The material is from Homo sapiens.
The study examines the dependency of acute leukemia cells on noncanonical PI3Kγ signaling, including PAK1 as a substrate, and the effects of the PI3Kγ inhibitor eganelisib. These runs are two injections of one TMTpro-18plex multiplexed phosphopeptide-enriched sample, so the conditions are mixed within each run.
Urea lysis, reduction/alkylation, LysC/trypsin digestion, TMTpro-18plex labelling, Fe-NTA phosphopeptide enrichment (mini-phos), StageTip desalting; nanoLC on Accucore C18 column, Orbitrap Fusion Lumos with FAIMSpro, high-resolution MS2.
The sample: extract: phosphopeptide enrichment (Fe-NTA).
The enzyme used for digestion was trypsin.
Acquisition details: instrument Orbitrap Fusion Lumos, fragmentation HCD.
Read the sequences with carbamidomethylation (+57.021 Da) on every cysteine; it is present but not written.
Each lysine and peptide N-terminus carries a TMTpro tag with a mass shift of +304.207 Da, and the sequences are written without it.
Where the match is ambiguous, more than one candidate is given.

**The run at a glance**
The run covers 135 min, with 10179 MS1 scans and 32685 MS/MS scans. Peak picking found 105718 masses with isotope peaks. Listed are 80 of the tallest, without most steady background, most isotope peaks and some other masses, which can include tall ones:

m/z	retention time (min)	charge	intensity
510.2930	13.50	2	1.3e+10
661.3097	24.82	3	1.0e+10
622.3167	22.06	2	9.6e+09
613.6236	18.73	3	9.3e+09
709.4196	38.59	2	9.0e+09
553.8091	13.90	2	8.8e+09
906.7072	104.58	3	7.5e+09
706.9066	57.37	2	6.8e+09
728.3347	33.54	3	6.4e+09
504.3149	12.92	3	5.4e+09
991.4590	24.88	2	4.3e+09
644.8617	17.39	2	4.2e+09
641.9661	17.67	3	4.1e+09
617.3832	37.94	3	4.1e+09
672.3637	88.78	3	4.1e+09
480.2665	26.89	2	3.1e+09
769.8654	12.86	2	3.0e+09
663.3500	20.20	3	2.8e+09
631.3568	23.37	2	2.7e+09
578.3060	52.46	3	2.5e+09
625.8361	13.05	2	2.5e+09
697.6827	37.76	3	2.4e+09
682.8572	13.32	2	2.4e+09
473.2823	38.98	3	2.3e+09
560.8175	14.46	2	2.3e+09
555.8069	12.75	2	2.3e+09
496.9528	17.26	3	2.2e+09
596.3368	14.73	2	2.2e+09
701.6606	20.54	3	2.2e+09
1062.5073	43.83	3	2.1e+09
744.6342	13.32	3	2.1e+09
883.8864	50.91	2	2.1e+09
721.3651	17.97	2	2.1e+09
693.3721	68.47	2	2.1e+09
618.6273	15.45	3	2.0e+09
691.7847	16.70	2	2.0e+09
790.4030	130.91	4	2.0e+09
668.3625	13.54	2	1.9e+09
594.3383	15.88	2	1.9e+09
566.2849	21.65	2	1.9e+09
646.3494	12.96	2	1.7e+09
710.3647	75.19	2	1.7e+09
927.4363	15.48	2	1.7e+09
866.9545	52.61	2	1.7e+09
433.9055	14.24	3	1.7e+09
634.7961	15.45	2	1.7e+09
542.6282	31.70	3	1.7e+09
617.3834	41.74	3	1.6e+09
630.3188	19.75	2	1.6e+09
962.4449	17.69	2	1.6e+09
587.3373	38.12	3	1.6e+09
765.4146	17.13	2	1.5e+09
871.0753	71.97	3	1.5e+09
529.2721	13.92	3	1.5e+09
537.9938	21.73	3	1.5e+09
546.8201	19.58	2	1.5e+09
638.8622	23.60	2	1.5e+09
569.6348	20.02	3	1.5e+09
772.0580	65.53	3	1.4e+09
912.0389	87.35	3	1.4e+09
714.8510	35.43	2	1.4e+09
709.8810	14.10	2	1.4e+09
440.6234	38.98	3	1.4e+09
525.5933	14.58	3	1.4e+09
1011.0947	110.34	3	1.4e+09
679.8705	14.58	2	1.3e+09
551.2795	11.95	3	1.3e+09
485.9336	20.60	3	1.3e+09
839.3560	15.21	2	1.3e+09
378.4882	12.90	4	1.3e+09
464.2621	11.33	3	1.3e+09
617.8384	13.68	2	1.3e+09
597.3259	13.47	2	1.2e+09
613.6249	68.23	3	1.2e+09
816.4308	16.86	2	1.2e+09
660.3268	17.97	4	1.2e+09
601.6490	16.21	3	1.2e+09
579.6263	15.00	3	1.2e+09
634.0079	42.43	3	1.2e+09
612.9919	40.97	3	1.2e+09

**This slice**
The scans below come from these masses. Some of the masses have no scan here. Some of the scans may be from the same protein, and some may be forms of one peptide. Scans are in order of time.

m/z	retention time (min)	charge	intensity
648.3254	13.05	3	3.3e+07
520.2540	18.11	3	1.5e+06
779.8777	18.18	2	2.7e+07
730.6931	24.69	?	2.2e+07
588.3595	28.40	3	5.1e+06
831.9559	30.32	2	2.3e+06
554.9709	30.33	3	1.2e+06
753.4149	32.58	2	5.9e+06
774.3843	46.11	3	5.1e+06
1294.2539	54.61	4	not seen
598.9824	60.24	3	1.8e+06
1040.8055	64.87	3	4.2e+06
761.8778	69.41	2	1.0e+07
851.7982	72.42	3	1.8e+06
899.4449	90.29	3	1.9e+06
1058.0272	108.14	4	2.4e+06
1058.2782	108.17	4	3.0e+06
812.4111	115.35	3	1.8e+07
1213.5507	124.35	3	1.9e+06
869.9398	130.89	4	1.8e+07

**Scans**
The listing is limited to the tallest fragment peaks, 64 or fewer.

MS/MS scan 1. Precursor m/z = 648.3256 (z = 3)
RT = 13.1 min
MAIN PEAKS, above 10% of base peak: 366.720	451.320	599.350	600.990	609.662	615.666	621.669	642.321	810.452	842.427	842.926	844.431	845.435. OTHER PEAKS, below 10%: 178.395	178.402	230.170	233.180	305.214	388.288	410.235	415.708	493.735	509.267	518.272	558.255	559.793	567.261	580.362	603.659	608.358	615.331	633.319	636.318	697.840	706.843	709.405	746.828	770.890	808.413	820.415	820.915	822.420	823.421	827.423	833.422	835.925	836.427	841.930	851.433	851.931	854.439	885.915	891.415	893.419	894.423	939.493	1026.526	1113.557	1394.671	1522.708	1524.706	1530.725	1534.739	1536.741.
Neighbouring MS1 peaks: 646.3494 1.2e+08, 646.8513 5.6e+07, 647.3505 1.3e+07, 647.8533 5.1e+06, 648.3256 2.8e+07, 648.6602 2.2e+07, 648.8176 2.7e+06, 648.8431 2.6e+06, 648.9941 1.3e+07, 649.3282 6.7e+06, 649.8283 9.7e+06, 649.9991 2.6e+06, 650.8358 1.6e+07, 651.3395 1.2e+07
Marked peaks:
451.320  y1
580.362  y2
709.405  y3
810.452  y4
939.493  y5
1026.526  y6
1113.557  y7
415.708  b4 2+
567.261  b7 2+
746.828  b10 2+
366.720  b4-H3PO4 2+
410.235  b5-H3PO4 2+
493.735  b6-H2O 2+
518.272  b7-H3PO4 2+
558.255  b7-H2O 2+
633.319  b9-H3PO4 2+
1394.671  b10-H3PO4
697.840  b10-H3PO4 2+
615.666  parent-H3PO4 3+
642.321  parent-H2O 3+
305.214  whole tag
Sequence: TRTS[+79.9663]SSETEEK - medium, 70% / T[+79.9663]RTSSSETEEK - very low, 15% / TRT[+79.9663]SSSETEEK - very low, 10%
The site of the modification is ambiguous.
Source protein: CD2-associated protein (CD2AP, Q9Y5K6)

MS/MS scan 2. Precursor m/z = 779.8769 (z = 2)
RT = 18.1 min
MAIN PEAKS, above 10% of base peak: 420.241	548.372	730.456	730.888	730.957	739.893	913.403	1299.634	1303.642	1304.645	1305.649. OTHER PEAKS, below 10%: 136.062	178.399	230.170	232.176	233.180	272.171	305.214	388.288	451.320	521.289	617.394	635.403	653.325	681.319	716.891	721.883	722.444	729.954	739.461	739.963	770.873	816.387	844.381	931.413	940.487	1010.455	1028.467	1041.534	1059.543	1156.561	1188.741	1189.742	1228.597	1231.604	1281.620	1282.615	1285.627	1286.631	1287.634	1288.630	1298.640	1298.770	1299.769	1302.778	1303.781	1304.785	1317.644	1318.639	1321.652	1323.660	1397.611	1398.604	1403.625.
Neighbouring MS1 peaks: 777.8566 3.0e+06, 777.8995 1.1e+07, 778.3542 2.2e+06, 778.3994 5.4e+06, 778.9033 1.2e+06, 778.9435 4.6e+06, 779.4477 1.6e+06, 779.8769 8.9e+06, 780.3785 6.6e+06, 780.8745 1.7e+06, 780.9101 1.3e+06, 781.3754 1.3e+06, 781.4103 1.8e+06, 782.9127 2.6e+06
Marked peaks:
451.320  y1
548.372  y2
420.241  b1
521.289  b2
681.319  b3
844.381  b4
617.394  y3-H3PO4
940.487  y5-H3PO4
1041.534  y6-H3PO4
913.403  b5-H3PO4
1010.455  b6-H3PO4
653.325  a3
816.387  a4
730.888  parent-H3PO4 2+
770.873  parent-H2O 2+
305.214  whole tag
Sequence: DTCYS[+79.9663]PK - high, 99%
Source protein: CD2-associated protein (CD2AP, Q9Y5K6)

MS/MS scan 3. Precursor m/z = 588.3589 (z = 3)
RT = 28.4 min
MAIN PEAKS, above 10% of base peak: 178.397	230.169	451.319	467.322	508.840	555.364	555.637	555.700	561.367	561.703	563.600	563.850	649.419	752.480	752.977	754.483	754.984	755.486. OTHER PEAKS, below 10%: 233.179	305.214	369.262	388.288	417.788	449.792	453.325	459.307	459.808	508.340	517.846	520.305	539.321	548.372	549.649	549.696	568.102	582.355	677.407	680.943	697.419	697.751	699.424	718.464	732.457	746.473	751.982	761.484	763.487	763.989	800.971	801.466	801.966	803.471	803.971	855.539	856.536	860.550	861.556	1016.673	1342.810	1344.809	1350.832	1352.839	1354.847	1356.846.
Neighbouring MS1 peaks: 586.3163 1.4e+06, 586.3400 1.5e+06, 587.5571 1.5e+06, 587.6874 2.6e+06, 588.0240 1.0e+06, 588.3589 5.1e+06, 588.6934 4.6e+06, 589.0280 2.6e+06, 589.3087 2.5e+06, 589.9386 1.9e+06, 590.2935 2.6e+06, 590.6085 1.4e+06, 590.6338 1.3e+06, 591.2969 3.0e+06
Marked peaks:
451.319  y1
649.419  y3
746.473  y4
369.262  b1 2+
417.788  b2 2+
459.307  b3-H3PO4 2+
305.214  whole tag
459.808  b3-H3PO4 2+ iso1
Sequence: KPT[+79.9663]PPTK selected as M+2 - low, 60% / PKVT[+79.9663]PTK - very low, 5%
More than one peptide fits the precursor and some of the fragments.
Source protein: CD2-associated protein (CD2AP, Q9Y5K6), if the peptide is right

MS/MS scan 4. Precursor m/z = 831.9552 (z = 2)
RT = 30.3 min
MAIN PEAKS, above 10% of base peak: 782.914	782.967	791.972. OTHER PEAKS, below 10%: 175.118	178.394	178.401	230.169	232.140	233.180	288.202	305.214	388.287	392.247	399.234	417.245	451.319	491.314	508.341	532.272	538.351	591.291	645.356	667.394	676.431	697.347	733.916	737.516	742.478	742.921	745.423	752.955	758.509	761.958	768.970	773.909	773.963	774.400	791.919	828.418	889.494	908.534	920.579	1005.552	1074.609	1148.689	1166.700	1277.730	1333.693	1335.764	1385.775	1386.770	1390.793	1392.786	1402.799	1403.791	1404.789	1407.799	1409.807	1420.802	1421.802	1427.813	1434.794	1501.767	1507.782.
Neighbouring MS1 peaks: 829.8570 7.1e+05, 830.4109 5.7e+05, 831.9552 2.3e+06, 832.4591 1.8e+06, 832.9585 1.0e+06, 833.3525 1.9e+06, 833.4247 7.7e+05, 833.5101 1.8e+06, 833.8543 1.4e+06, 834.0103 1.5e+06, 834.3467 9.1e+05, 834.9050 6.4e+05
Marked peaks:
175.118  y1
288.202  y2
417.245  y3
532.272  y4
645.356  y5
737.516  b1
399.234  y3-H2O
828.418  y7-H3PO4
920.579  b3-H3PO4
1148.689  b5-H3PO4
1277.730  b6-H3PO4
782.967  parent-H3PO4 2+
305.214  whole tag
Sequence: KNS[+79.9663]LDELR - high, 99%
Source protein: CD2-associated protein (CD2AP, Q9Y5K6)

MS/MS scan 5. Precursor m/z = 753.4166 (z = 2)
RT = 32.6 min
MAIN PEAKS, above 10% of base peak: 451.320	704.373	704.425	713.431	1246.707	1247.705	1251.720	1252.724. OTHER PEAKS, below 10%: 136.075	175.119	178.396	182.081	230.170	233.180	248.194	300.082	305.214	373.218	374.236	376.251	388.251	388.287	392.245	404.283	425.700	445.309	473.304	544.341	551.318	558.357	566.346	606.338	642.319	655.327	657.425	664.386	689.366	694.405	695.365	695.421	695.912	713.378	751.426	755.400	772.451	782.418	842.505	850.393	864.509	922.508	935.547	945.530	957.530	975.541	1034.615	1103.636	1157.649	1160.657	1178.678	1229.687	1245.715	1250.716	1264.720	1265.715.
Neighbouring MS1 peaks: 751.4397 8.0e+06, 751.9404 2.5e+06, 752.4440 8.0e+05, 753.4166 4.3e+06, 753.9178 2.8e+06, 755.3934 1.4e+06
Marked peaks:
451.320  y1
566.346  y2
694.405  y3
751.426  y4
864.509  y5
935.547  y6
1034.615  y7
642.319  b3
755.400  b4
473.304  b2-H3PO4
544.341  b3-H3PO4
657.425  b4-H3PO4
842.505  b6-H3PO4
957.530  b7-H3PO4
704.425  parent-H3PO4 2+
305.214  whole tag
Sequence: S[+79.9663]VALGQDK - high, 99%
Source protein: Centrosomal protein of 97 kDa (CEP97, Q8IW35)

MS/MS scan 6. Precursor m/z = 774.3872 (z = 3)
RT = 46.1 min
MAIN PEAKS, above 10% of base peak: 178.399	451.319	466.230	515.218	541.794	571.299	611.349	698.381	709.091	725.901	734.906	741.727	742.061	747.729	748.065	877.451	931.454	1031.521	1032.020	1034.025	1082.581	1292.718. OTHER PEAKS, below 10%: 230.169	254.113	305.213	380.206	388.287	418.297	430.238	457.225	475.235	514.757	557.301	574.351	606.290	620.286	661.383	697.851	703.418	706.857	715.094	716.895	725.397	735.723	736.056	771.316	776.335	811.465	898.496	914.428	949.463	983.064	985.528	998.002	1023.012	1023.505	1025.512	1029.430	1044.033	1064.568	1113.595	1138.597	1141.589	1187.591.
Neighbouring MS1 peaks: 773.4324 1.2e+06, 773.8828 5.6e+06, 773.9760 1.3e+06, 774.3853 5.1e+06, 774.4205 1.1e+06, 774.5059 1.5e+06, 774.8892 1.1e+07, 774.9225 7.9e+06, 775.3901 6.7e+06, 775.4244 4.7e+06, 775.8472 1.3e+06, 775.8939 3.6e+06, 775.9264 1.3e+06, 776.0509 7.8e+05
Marked peaks:
451.319  y1
611.349  y2
698.381  y3
811.465  y4
898.496  y5
985.528  y6
1082.581  y7
541.794  y7 2+
1292.718  y9
1029.430  b6
515.218  b6 2+
620.286  b8 2+
1064.568  y7-H2O
380.206  b4-H3PO4 2+
931.454  b6-H3PO4
466.230  b6-H3PO4 2+
514.757  b7-H3PO4 2+
1141.589  b8-H3PO4
571.299  b8-H3PO4 2+
706.857  b11-H3PO4 2+
741.727  parent-H3PO4 3+
305.213  whole tag
742.061  parent-H3PO4 3+ iso1
Sequence: NS[+79.9663]RDGDPLPSSLSCK - high, 99%
Source protein: Diphosphomevalonate decarboxylase (MVD, P53602)

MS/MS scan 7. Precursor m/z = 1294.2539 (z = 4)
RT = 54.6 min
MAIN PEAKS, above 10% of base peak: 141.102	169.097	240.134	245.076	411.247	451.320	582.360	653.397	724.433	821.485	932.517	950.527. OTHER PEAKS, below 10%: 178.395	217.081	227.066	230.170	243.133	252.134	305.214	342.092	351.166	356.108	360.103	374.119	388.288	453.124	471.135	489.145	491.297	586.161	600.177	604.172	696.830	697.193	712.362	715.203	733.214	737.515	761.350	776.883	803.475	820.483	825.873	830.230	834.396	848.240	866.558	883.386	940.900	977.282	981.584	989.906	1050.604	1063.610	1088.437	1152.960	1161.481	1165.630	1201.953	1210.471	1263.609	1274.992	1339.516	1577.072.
Marked peaks: no ion series assigned
Sequence: no reliable match

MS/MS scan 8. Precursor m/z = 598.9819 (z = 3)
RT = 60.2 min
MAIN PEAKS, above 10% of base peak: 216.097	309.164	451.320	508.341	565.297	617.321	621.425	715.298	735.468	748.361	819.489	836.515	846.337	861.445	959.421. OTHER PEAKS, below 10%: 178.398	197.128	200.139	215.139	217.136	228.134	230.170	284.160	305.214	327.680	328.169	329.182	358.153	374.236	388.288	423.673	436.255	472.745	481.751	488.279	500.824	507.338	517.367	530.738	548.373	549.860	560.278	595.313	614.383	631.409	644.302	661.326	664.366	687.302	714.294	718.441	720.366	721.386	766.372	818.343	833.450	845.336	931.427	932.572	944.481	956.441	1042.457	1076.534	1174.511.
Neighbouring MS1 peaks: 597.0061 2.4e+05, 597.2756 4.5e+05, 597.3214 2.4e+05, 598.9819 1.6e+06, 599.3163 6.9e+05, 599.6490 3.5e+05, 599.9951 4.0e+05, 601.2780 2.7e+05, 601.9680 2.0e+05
Marked peaks:
451.320  y1
508.341  y2
621.425  y3
735.468  y4
836.515  y5
715.298  b3
846.337  b4
959.421  b5
1174.511  b7
718.441  y4-NH3
819.489  y5-NH3
932.572  y6-NH3
488.279  b2-H3PO4
617.321  b3-H3PO4
748.361  b4-H3PO4
861.445  b5-H3PO4
1042.457  b6-H2O
1076.534  b7-H3PO4
687.302  a3
818.343  a4
931.427  a5
197.128  int(IT-H2O)
200.139  int(NL-CO)
215.139  int(IT)
216.097  int(TN)
228.134  int(NL)
329.182  int(ITN)
305.214  whole tag
Sequence: S[+79.9663]NEMITNLGK - high, 99%
Source protein: tRNA (guanine(27)-N(2))-dimethyltransferase (TRMT1L, Q7Z2T5)

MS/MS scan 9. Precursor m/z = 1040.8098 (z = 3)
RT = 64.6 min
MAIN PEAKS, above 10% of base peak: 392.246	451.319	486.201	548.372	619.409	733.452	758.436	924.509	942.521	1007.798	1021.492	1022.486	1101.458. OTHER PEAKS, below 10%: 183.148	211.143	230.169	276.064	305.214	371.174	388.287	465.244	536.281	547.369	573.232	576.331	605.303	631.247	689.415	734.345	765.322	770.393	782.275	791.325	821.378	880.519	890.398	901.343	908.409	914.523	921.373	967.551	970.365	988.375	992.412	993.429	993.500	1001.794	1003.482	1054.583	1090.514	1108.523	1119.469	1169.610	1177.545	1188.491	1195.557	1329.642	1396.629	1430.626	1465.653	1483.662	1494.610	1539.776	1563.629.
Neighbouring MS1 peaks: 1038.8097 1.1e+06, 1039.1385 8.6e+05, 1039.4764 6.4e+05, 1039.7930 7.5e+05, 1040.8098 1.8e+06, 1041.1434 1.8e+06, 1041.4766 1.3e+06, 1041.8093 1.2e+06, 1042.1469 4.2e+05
Marked peaks:
451.319  y1
548.372  y2
619.409  y3
733.452  y4
880.519  y5
967.551  y6
1054.583  y7
1169.610  y8
1329.642  y9
1539.776  y11
770.393  y11 2+
465.244  b1
536.281  b2
1119.469  b7
1494.610  b11
605.303  b3-H3PO4
734.345  b4-H3PO4
821.378  b5-H3PO4
901.343  b5-H2O
908.409  b6-H3PO4
988.375  b6-H2O
1021.492  b7-H3PO4
1101.458  b7-H2O
1108.523  b8-H3PO4
1188.491  b8-H2O
1195.557  b9-H3PO4
1396.629  b11-H3PO4
1483.662  b12-H3PO4
1563.629  b12-H2O
183.148  int(PL-CO)
211.143  int(PL)
276.064  int(CD)
371.174  int(PLC)
486.201  int(PLCD)
573.232  int(PLCDS)
305.214  whole tag
Sequence: CAS[+79.9663]ESSISSSNSPLCDSSFNAPK - fairly high, 95%
Source protein: Bromodomain-containing protein 1 (BRD1, O95696)

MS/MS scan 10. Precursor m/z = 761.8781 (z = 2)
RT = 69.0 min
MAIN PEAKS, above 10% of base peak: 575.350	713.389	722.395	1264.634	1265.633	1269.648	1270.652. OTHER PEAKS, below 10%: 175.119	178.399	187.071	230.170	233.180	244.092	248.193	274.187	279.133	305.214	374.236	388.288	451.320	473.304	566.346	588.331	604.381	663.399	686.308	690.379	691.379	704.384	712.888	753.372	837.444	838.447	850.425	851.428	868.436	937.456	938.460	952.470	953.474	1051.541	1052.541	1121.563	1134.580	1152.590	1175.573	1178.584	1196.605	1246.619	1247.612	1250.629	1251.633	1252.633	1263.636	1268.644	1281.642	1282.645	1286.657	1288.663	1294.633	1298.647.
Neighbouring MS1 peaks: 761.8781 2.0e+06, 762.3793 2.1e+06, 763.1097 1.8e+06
Marked peaks:
175.119  y1
274.187  y2
575.350  y5
690.379  y6
837.444  y7
952.470  y8
1051.541  y9
686.308  b3
473.304  b2-H3PO4
588.331  b3-H3PO4
850.425  b5-H3PO4
937.456  b6-H3PO4
712.888  parent-H3PO4 2+
305.214  whole tag
Sequence: S[+79.9663]VDFDSLTVR - fairly high, 90%
Source protein: CD2-associated protein (CD2AP, Q9Y5K6)

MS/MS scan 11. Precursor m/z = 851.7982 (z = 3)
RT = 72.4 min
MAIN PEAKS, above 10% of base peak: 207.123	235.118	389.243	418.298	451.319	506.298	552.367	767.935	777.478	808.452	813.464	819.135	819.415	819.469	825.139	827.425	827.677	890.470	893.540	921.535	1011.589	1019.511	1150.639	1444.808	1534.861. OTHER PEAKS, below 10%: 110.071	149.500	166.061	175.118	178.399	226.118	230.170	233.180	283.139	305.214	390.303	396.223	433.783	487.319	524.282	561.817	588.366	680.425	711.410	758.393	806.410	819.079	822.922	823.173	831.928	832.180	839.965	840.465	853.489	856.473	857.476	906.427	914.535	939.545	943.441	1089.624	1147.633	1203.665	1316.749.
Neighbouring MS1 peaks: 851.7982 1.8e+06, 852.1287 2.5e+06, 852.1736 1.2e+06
Marked peaks:
451.319  y1
552.367  y2
680.425  y3
777.478  y4
389.243  y4 2+
914.535  y5
1011.589  y6
506.298  y6 2+
1534.861  y12
767.935  y12 2+
418.298  b1
906.427  b5
1019.511  b6
561.817  y7-NH3 2+
487.319  b2-H3PO4
588.366  b3-H3PO4
808.452  b5-H3PO4
921.535  b6-H3PO4
1089.624  b8-H3PO4
1203.665  b10-H3PO4
1316.749  b11-H3PO4
1444.808  b12-H3PO4
839.965  b14-H3PO4 2+
390.303  a1
819.135  parent-H3PO4 3+
207.123  int(PH-CO)
226.118  int(QP)
235.118  int(PH)
283.139  int(PAGG)
396.223  int(GIQP)
524.282  int(PAGGIQ)
110.071  immonium H
305.214  whole tag
819.469  parent-H3PO4 3+ iso1
840.465  b14-H3PO4 2+ iso1
Sequence: IS[+79.9663]TYGLPAGGIQPHPQTK - medium, 80% / IST[+79.9663]YGLPAGGIQPHPQTK - very low, 20%
The site of the modification is ambiguous.
Source protein: CD2-associated protein (CD2AP, Q9Y5K6)

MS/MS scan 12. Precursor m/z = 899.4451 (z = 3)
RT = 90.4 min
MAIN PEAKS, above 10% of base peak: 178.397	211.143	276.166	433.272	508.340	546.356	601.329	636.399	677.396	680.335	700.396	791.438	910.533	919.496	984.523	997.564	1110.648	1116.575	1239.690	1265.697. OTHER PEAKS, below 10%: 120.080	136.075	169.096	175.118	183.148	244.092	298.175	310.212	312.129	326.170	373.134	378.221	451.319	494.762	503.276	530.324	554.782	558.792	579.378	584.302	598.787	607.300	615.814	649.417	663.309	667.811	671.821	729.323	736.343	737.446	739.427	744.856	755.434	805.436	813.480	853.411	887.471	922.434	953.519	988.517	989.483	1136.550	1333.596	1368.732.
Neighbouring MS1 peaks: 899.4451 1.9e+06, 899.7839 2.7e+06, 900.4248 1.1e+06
Marked peaks:
175.118  y1
276.166  y2
601.329  y5
700.396  y6
813.480  y7
910.533  y8
997.564  y9
1110.648  y10
1239.690  y11
1368.732  y12
433.272  b1
546.356  b2
677.396  b3
791.438  b4
919.496  b5
584.302  y5-NH3
988.517  b6-H3PO4
1116.575  b7-H3PO4
183.148  int(PL-CO)
211.143  int(PL)
244.092  int(NE)
298.175  int(LSP)
310.212  int(PLV)
326.170  int(PVE)
373.134  int(NEE)
Sequence: QLMNQS[+79.9663]QNEELSPLVPVETR - high, 99%
Source protein: Centrosomal protein of 97 kDa (CEP97, Q8IW35)

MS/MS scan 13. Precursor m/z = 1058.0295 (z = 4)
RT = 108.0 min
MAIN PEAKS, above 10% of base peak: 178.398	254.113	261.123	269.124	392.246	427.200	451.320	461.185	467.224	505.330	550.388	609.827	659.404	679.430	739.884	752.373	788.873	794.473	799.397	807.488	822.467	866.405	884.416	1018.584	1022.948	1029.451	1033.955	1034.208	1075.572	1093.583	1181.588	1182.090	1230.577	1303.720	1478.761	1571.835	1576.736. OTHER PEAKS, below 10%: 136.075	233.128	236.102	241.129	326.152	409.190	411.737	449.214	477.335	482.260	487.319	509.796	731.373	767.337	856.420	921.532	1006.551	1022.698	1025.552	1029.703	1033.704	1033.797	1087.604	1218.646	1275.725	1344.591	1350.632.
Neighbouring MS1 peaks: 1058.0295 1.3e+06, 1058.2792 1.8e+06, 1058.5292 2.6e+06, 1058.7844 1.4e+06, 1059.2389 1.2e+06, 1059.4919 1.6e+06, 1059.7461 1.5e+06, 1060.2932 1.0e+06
Marked peaks:
451.320  y1
550.388  y2
679.430  y3
807.488  y4
921.532  y5
1018.584  y6
509.796  y6 2+
1576.736  y10
788.873  y10 2+
1230.577  y19 2+
392.246  b1
505.330  b2
659.404  b4
822.467  b5
1006.551  b7
1093.583  b8
1303.720  b10
1571.835  b13
1087.604  y7-H3PO4
1218.646  y8-H3PO4
609.827  y8-H3PO4 2+
1478.761  y10-H3PO4
739.884  y10-H3PO4 2+
1181.588  y19-H3PO4 2+
487.319  b2-H2O
1075.572  b8-H2O
477.335  a2
794.473  a5
1275.725  a10
233.128  int(YP-CO)
261.123  int(YP)
269.124  int(PGN)
326.152  int(PPM)
427.200  int(TPPM)
467.224  int(PGNPT)
482.260  int(PSSPL)
136.075  immonium Y
1182.090  y19-H3PO4 2+ iso1
Sequence: SIPGYPSSPLPGNPTPPMTPSSSVPYMS[+79.9663]PNQEVK - high, 99%
Source protein: Zinc finger MIZ domain-containing protein 2 (ZMIZ2, Q8NF64)

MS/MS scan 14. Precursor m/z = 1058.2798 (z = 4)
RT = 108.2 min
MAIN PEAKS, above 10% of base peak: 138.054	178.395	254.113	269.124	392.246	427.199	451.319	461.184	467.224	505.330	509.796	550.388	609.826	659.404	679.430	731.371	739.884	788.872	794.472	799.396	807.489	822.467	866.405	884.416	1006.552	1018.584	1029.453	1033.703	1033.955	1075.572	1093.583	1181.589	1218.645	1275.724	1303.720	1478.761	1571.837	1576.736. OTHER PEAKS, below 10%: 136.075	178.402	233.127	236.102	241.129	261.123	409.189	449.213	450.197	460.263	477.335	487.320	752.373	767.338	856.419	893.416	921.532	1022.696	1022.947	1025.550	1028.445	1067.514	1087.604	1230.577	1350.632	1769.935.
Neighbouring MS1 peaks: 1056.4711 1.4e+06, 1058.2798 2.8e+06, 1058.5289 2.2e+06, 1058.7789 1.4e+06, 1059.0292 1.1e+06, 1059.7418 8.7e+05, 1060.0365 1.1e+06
Marked peaks:
451.319  y1
550.388  y2
679.430  y3
807.489  y4
921.532  y5
1018.584  y6
509.796  y6 2+
1576.736  y10
788.872  y10 2+
1230.577  y19 2+
392.246  b1
505.330  b2
659.404  b4
822.467  b5
1006.552  b7
1093.583  b8
1303.720  b10
1571.837  b13
1769.935  b15
1087.604  y7-H3PO4
1218.645  y8-H3PO4
609.826  y8-H3PO4 2+
1478.761  y10-H3PO4
739.884  y10-H3PO4 2+
1181.589  y19-H3PO4 2+
487.320  b2-H2O
1075.572  b8-H2O
477.335  a2
794.472  a5
1275.724  a10
233.127  int(YP-CO)
261.123  int(YP)
269.124  int(PGN)
427.199  int(TPPM)
467.224  int(PGNPT)
136.075  immonium Y
Sequence: SIPGYPSSPLPGNPTPPMTPSSSVPYMS[+79.9663]PNQEVK selected as M+1 - high, 99%
Source protein: Zinc finger MIZ domain-containing protein 2 (ZMIZ2, Q8NF64)

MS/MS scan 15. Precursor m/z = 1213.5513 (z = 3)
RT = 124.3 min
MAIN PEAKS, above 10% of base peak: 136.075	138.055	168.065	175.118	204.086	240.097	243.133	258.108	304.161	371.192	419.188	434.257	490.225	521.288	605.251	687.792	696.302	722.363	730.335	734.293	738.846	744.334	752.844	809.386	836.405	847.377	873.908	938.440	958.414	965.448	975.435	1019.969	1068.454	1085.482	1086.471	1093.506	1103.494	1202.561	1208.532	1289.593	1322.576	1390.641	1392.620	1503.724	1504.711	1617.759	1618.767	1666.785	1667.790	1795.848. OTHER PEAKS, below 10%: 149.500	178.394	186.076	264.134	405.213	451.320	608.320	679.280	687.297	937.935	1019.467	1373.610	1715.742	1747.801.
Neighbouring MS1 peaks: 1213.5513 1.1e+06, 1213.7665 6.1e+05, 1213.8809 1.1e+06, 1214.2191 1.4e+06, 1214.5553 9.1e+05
Marked peaks:
175.118  y1
304.161  y2
419.188  y3
490.225  y4
605.251  y5
734.293  y6
847.377  y7
975.435  y8
1103.494  y9
1202.561  y10
1289.593  y11
1390.641  y12
1503.724  y13
1666.785  y14
434.257  b1
521.288  b2
608.320  b3
722.363  b4
836.405  b5
965.448  b6
1093.506  b7
1208.532  b8
1322.576  b9
1715.742  b12
958.414  y8-NH3
1085.482  y9-H2O
1086.471  y9-NH3
1373.610  y12-NH3
1617.759  b12-H3PO4
240.097  int(EQ-H2O)
243.133  int(LE)
258.108  int(EQ)
371.192  int(LEQ)
405.213  int(QYL)
136.075  immonium Y
1618.767  b12-H3PO4 iso1
1667.790  y14 iso1
Sequence: ESSNNEQDNS[+79.9663]LLEQYLTSVQQLEDADER - high, 99%
Source protein: Centrosomal protein of 97 kDa (CEP97, Q8IW35)

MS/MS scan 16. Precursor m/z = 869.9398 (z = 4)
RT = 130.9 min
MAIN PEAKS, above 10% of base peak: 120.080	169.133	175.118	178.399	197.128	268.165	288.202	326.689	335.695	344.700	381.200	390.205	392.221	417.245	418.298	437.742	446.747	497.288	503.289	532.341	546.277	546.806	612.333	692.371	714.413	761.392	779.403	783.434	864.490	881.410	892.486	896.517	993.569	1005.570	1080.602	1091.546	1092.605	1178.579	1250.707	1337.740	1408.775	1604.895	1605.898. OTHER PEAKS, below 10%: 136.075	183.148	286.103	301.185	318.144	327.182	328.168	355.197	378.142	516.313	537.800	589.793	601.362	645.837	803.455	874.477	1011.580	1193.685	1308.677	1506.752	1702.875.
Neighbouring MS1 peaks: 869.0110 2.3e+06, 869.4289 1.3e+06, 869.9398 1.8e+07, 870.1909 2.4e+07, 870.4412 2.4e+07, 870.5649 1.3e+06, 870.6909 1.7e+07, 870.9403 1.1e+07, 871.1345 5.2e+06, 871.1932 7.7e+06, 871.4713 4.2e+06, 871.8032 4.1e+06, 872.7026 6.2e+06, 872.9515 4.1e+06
Marked peaks:
175.118  y1
288.202  y2
417.245  y3
516.313  y4
714.413  y6
881.410  y7
1091.546  y9
546.277  y9 2+
1178.579  y10
589.793  y10 2+
1506.752  y14
1702.875  y16
418.298  b1
532.341  b2
692.371  b3
779.403  b4
892.486  b5
1005.570  b6
1092.605  b7
1308.677  b9
783.434  y7-H3PO4
392.221  y7-H3PO4 2+
896.517  y8-H3PO4
993.569  y9-H3PO4
497.288  y9-H3PO4 2+
1080.602  y10-H3PO4
1193.685  y11-H3PO4
1250.707  y12-H3PO4
1337.740  y13-H3PO4
1408.775  y14-H3PO4
1604.895  y16-H3PO4
761.392  b4-H2O
874.477  b5-H2O
864.490  a5
169.133  int(PV-CO)
197.128  int(PV)
268.165  int(PVA)
328.168  int(MPV)
355.197  int(PVAS)
378.142  int(PLS[+79.9663])
120.080  immonium F
1605.898  y16-H3PO4 iso1
Sequence: LNCSLLSSESTFMPVASGLSPLS[+79.9663]PTVELR - high, 99%
Source protein: Centrosomal protein of 97 kDa (CEP97, Q8IW35)

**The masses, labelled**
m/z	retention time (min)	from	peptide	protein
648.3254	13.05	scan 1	TRTS[+79.9663]SSETEEK (site uncertain)	CD2AP
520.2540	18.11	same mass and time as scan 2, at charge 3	DTCYS[+79.9663]PK	CD2AP
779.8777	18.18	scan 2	DTCYS[+79.9663]PK	CD2AP
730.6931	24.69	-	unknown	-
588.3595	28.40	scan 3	KPT[+79.9663]PPTK selected as M+2 (uncertain)	CD2AP, if the peptide is right
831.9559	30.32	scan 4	KNS[+79.9663]LDELR	CD2AP
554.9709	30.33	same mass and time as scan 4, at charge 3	KNS[+79.9663]LDELR	CD2AP
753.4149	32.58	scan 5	S[+79.9663]VALGQDK	CEP97
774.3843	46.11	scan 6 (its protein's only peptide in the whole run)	NS[+79.9663]RDGDPLPSSLSCK	MVD (rests on one peptide)
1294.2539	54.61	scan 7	unknown	-
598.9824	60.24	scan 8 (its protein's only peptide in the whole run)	S[+79.9663]NEMITNLGK	TRMT1L (rests on one peptide)
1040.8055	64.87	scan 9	CAS[+79.9663]ESSISSSNSPLCDSSFNAPK	BRD1
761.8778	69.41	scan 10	S[+79.9663]VDFDSLTVR	CD2AP
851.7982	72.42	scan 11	IS[+79.9663]TYGLPAGGIQPHPQTK (site uncertain)	CD2AP
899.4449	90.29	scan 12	QLMNQS[+79.9663]QNEELSPLVPVETR	CEP97
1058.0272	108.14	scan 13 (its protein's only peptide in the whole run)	SIPGYPSSPLPGNPTPPMTPSSSVPYMS[+79.9663]PNQEVK	ZMIZ2 (rests on one peptide)
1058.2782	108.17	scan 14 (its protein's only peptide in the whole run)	SIPGYPSSPLPGNPTPPMTPSSSVPYMS[+79.9663]PNQEVK selected as M+1	ZMIZ2 (rests on one peptide)
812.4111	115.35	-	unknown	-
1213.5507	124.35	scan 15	ESSNNEQDNS[+79.9663]LLEQYLTSVQQLEDADER	CEP97
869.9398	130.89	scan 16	LNCSLLSSESTFMPVASGLSPLS[+79.9663]PTVELR	CEP97

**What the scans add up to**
- Scans 1, 2, 4, 10 and 11: 5 peptides of CD2-associated protein (CD2AP, Q9Y5K6). These scans cover residues 85-102, 229-239, 458-467, 538-544 and 580-587 of its 639 residues. Scan 3 may belong here too.
- Scans 5, 12, 15 and 16: 4 peptides of Centrosomal protein of 97 kDa (CEP97, Q8IW35). These scans cover residues 303-322, 394-422, 545-552 and 761-788 of its 865 residues.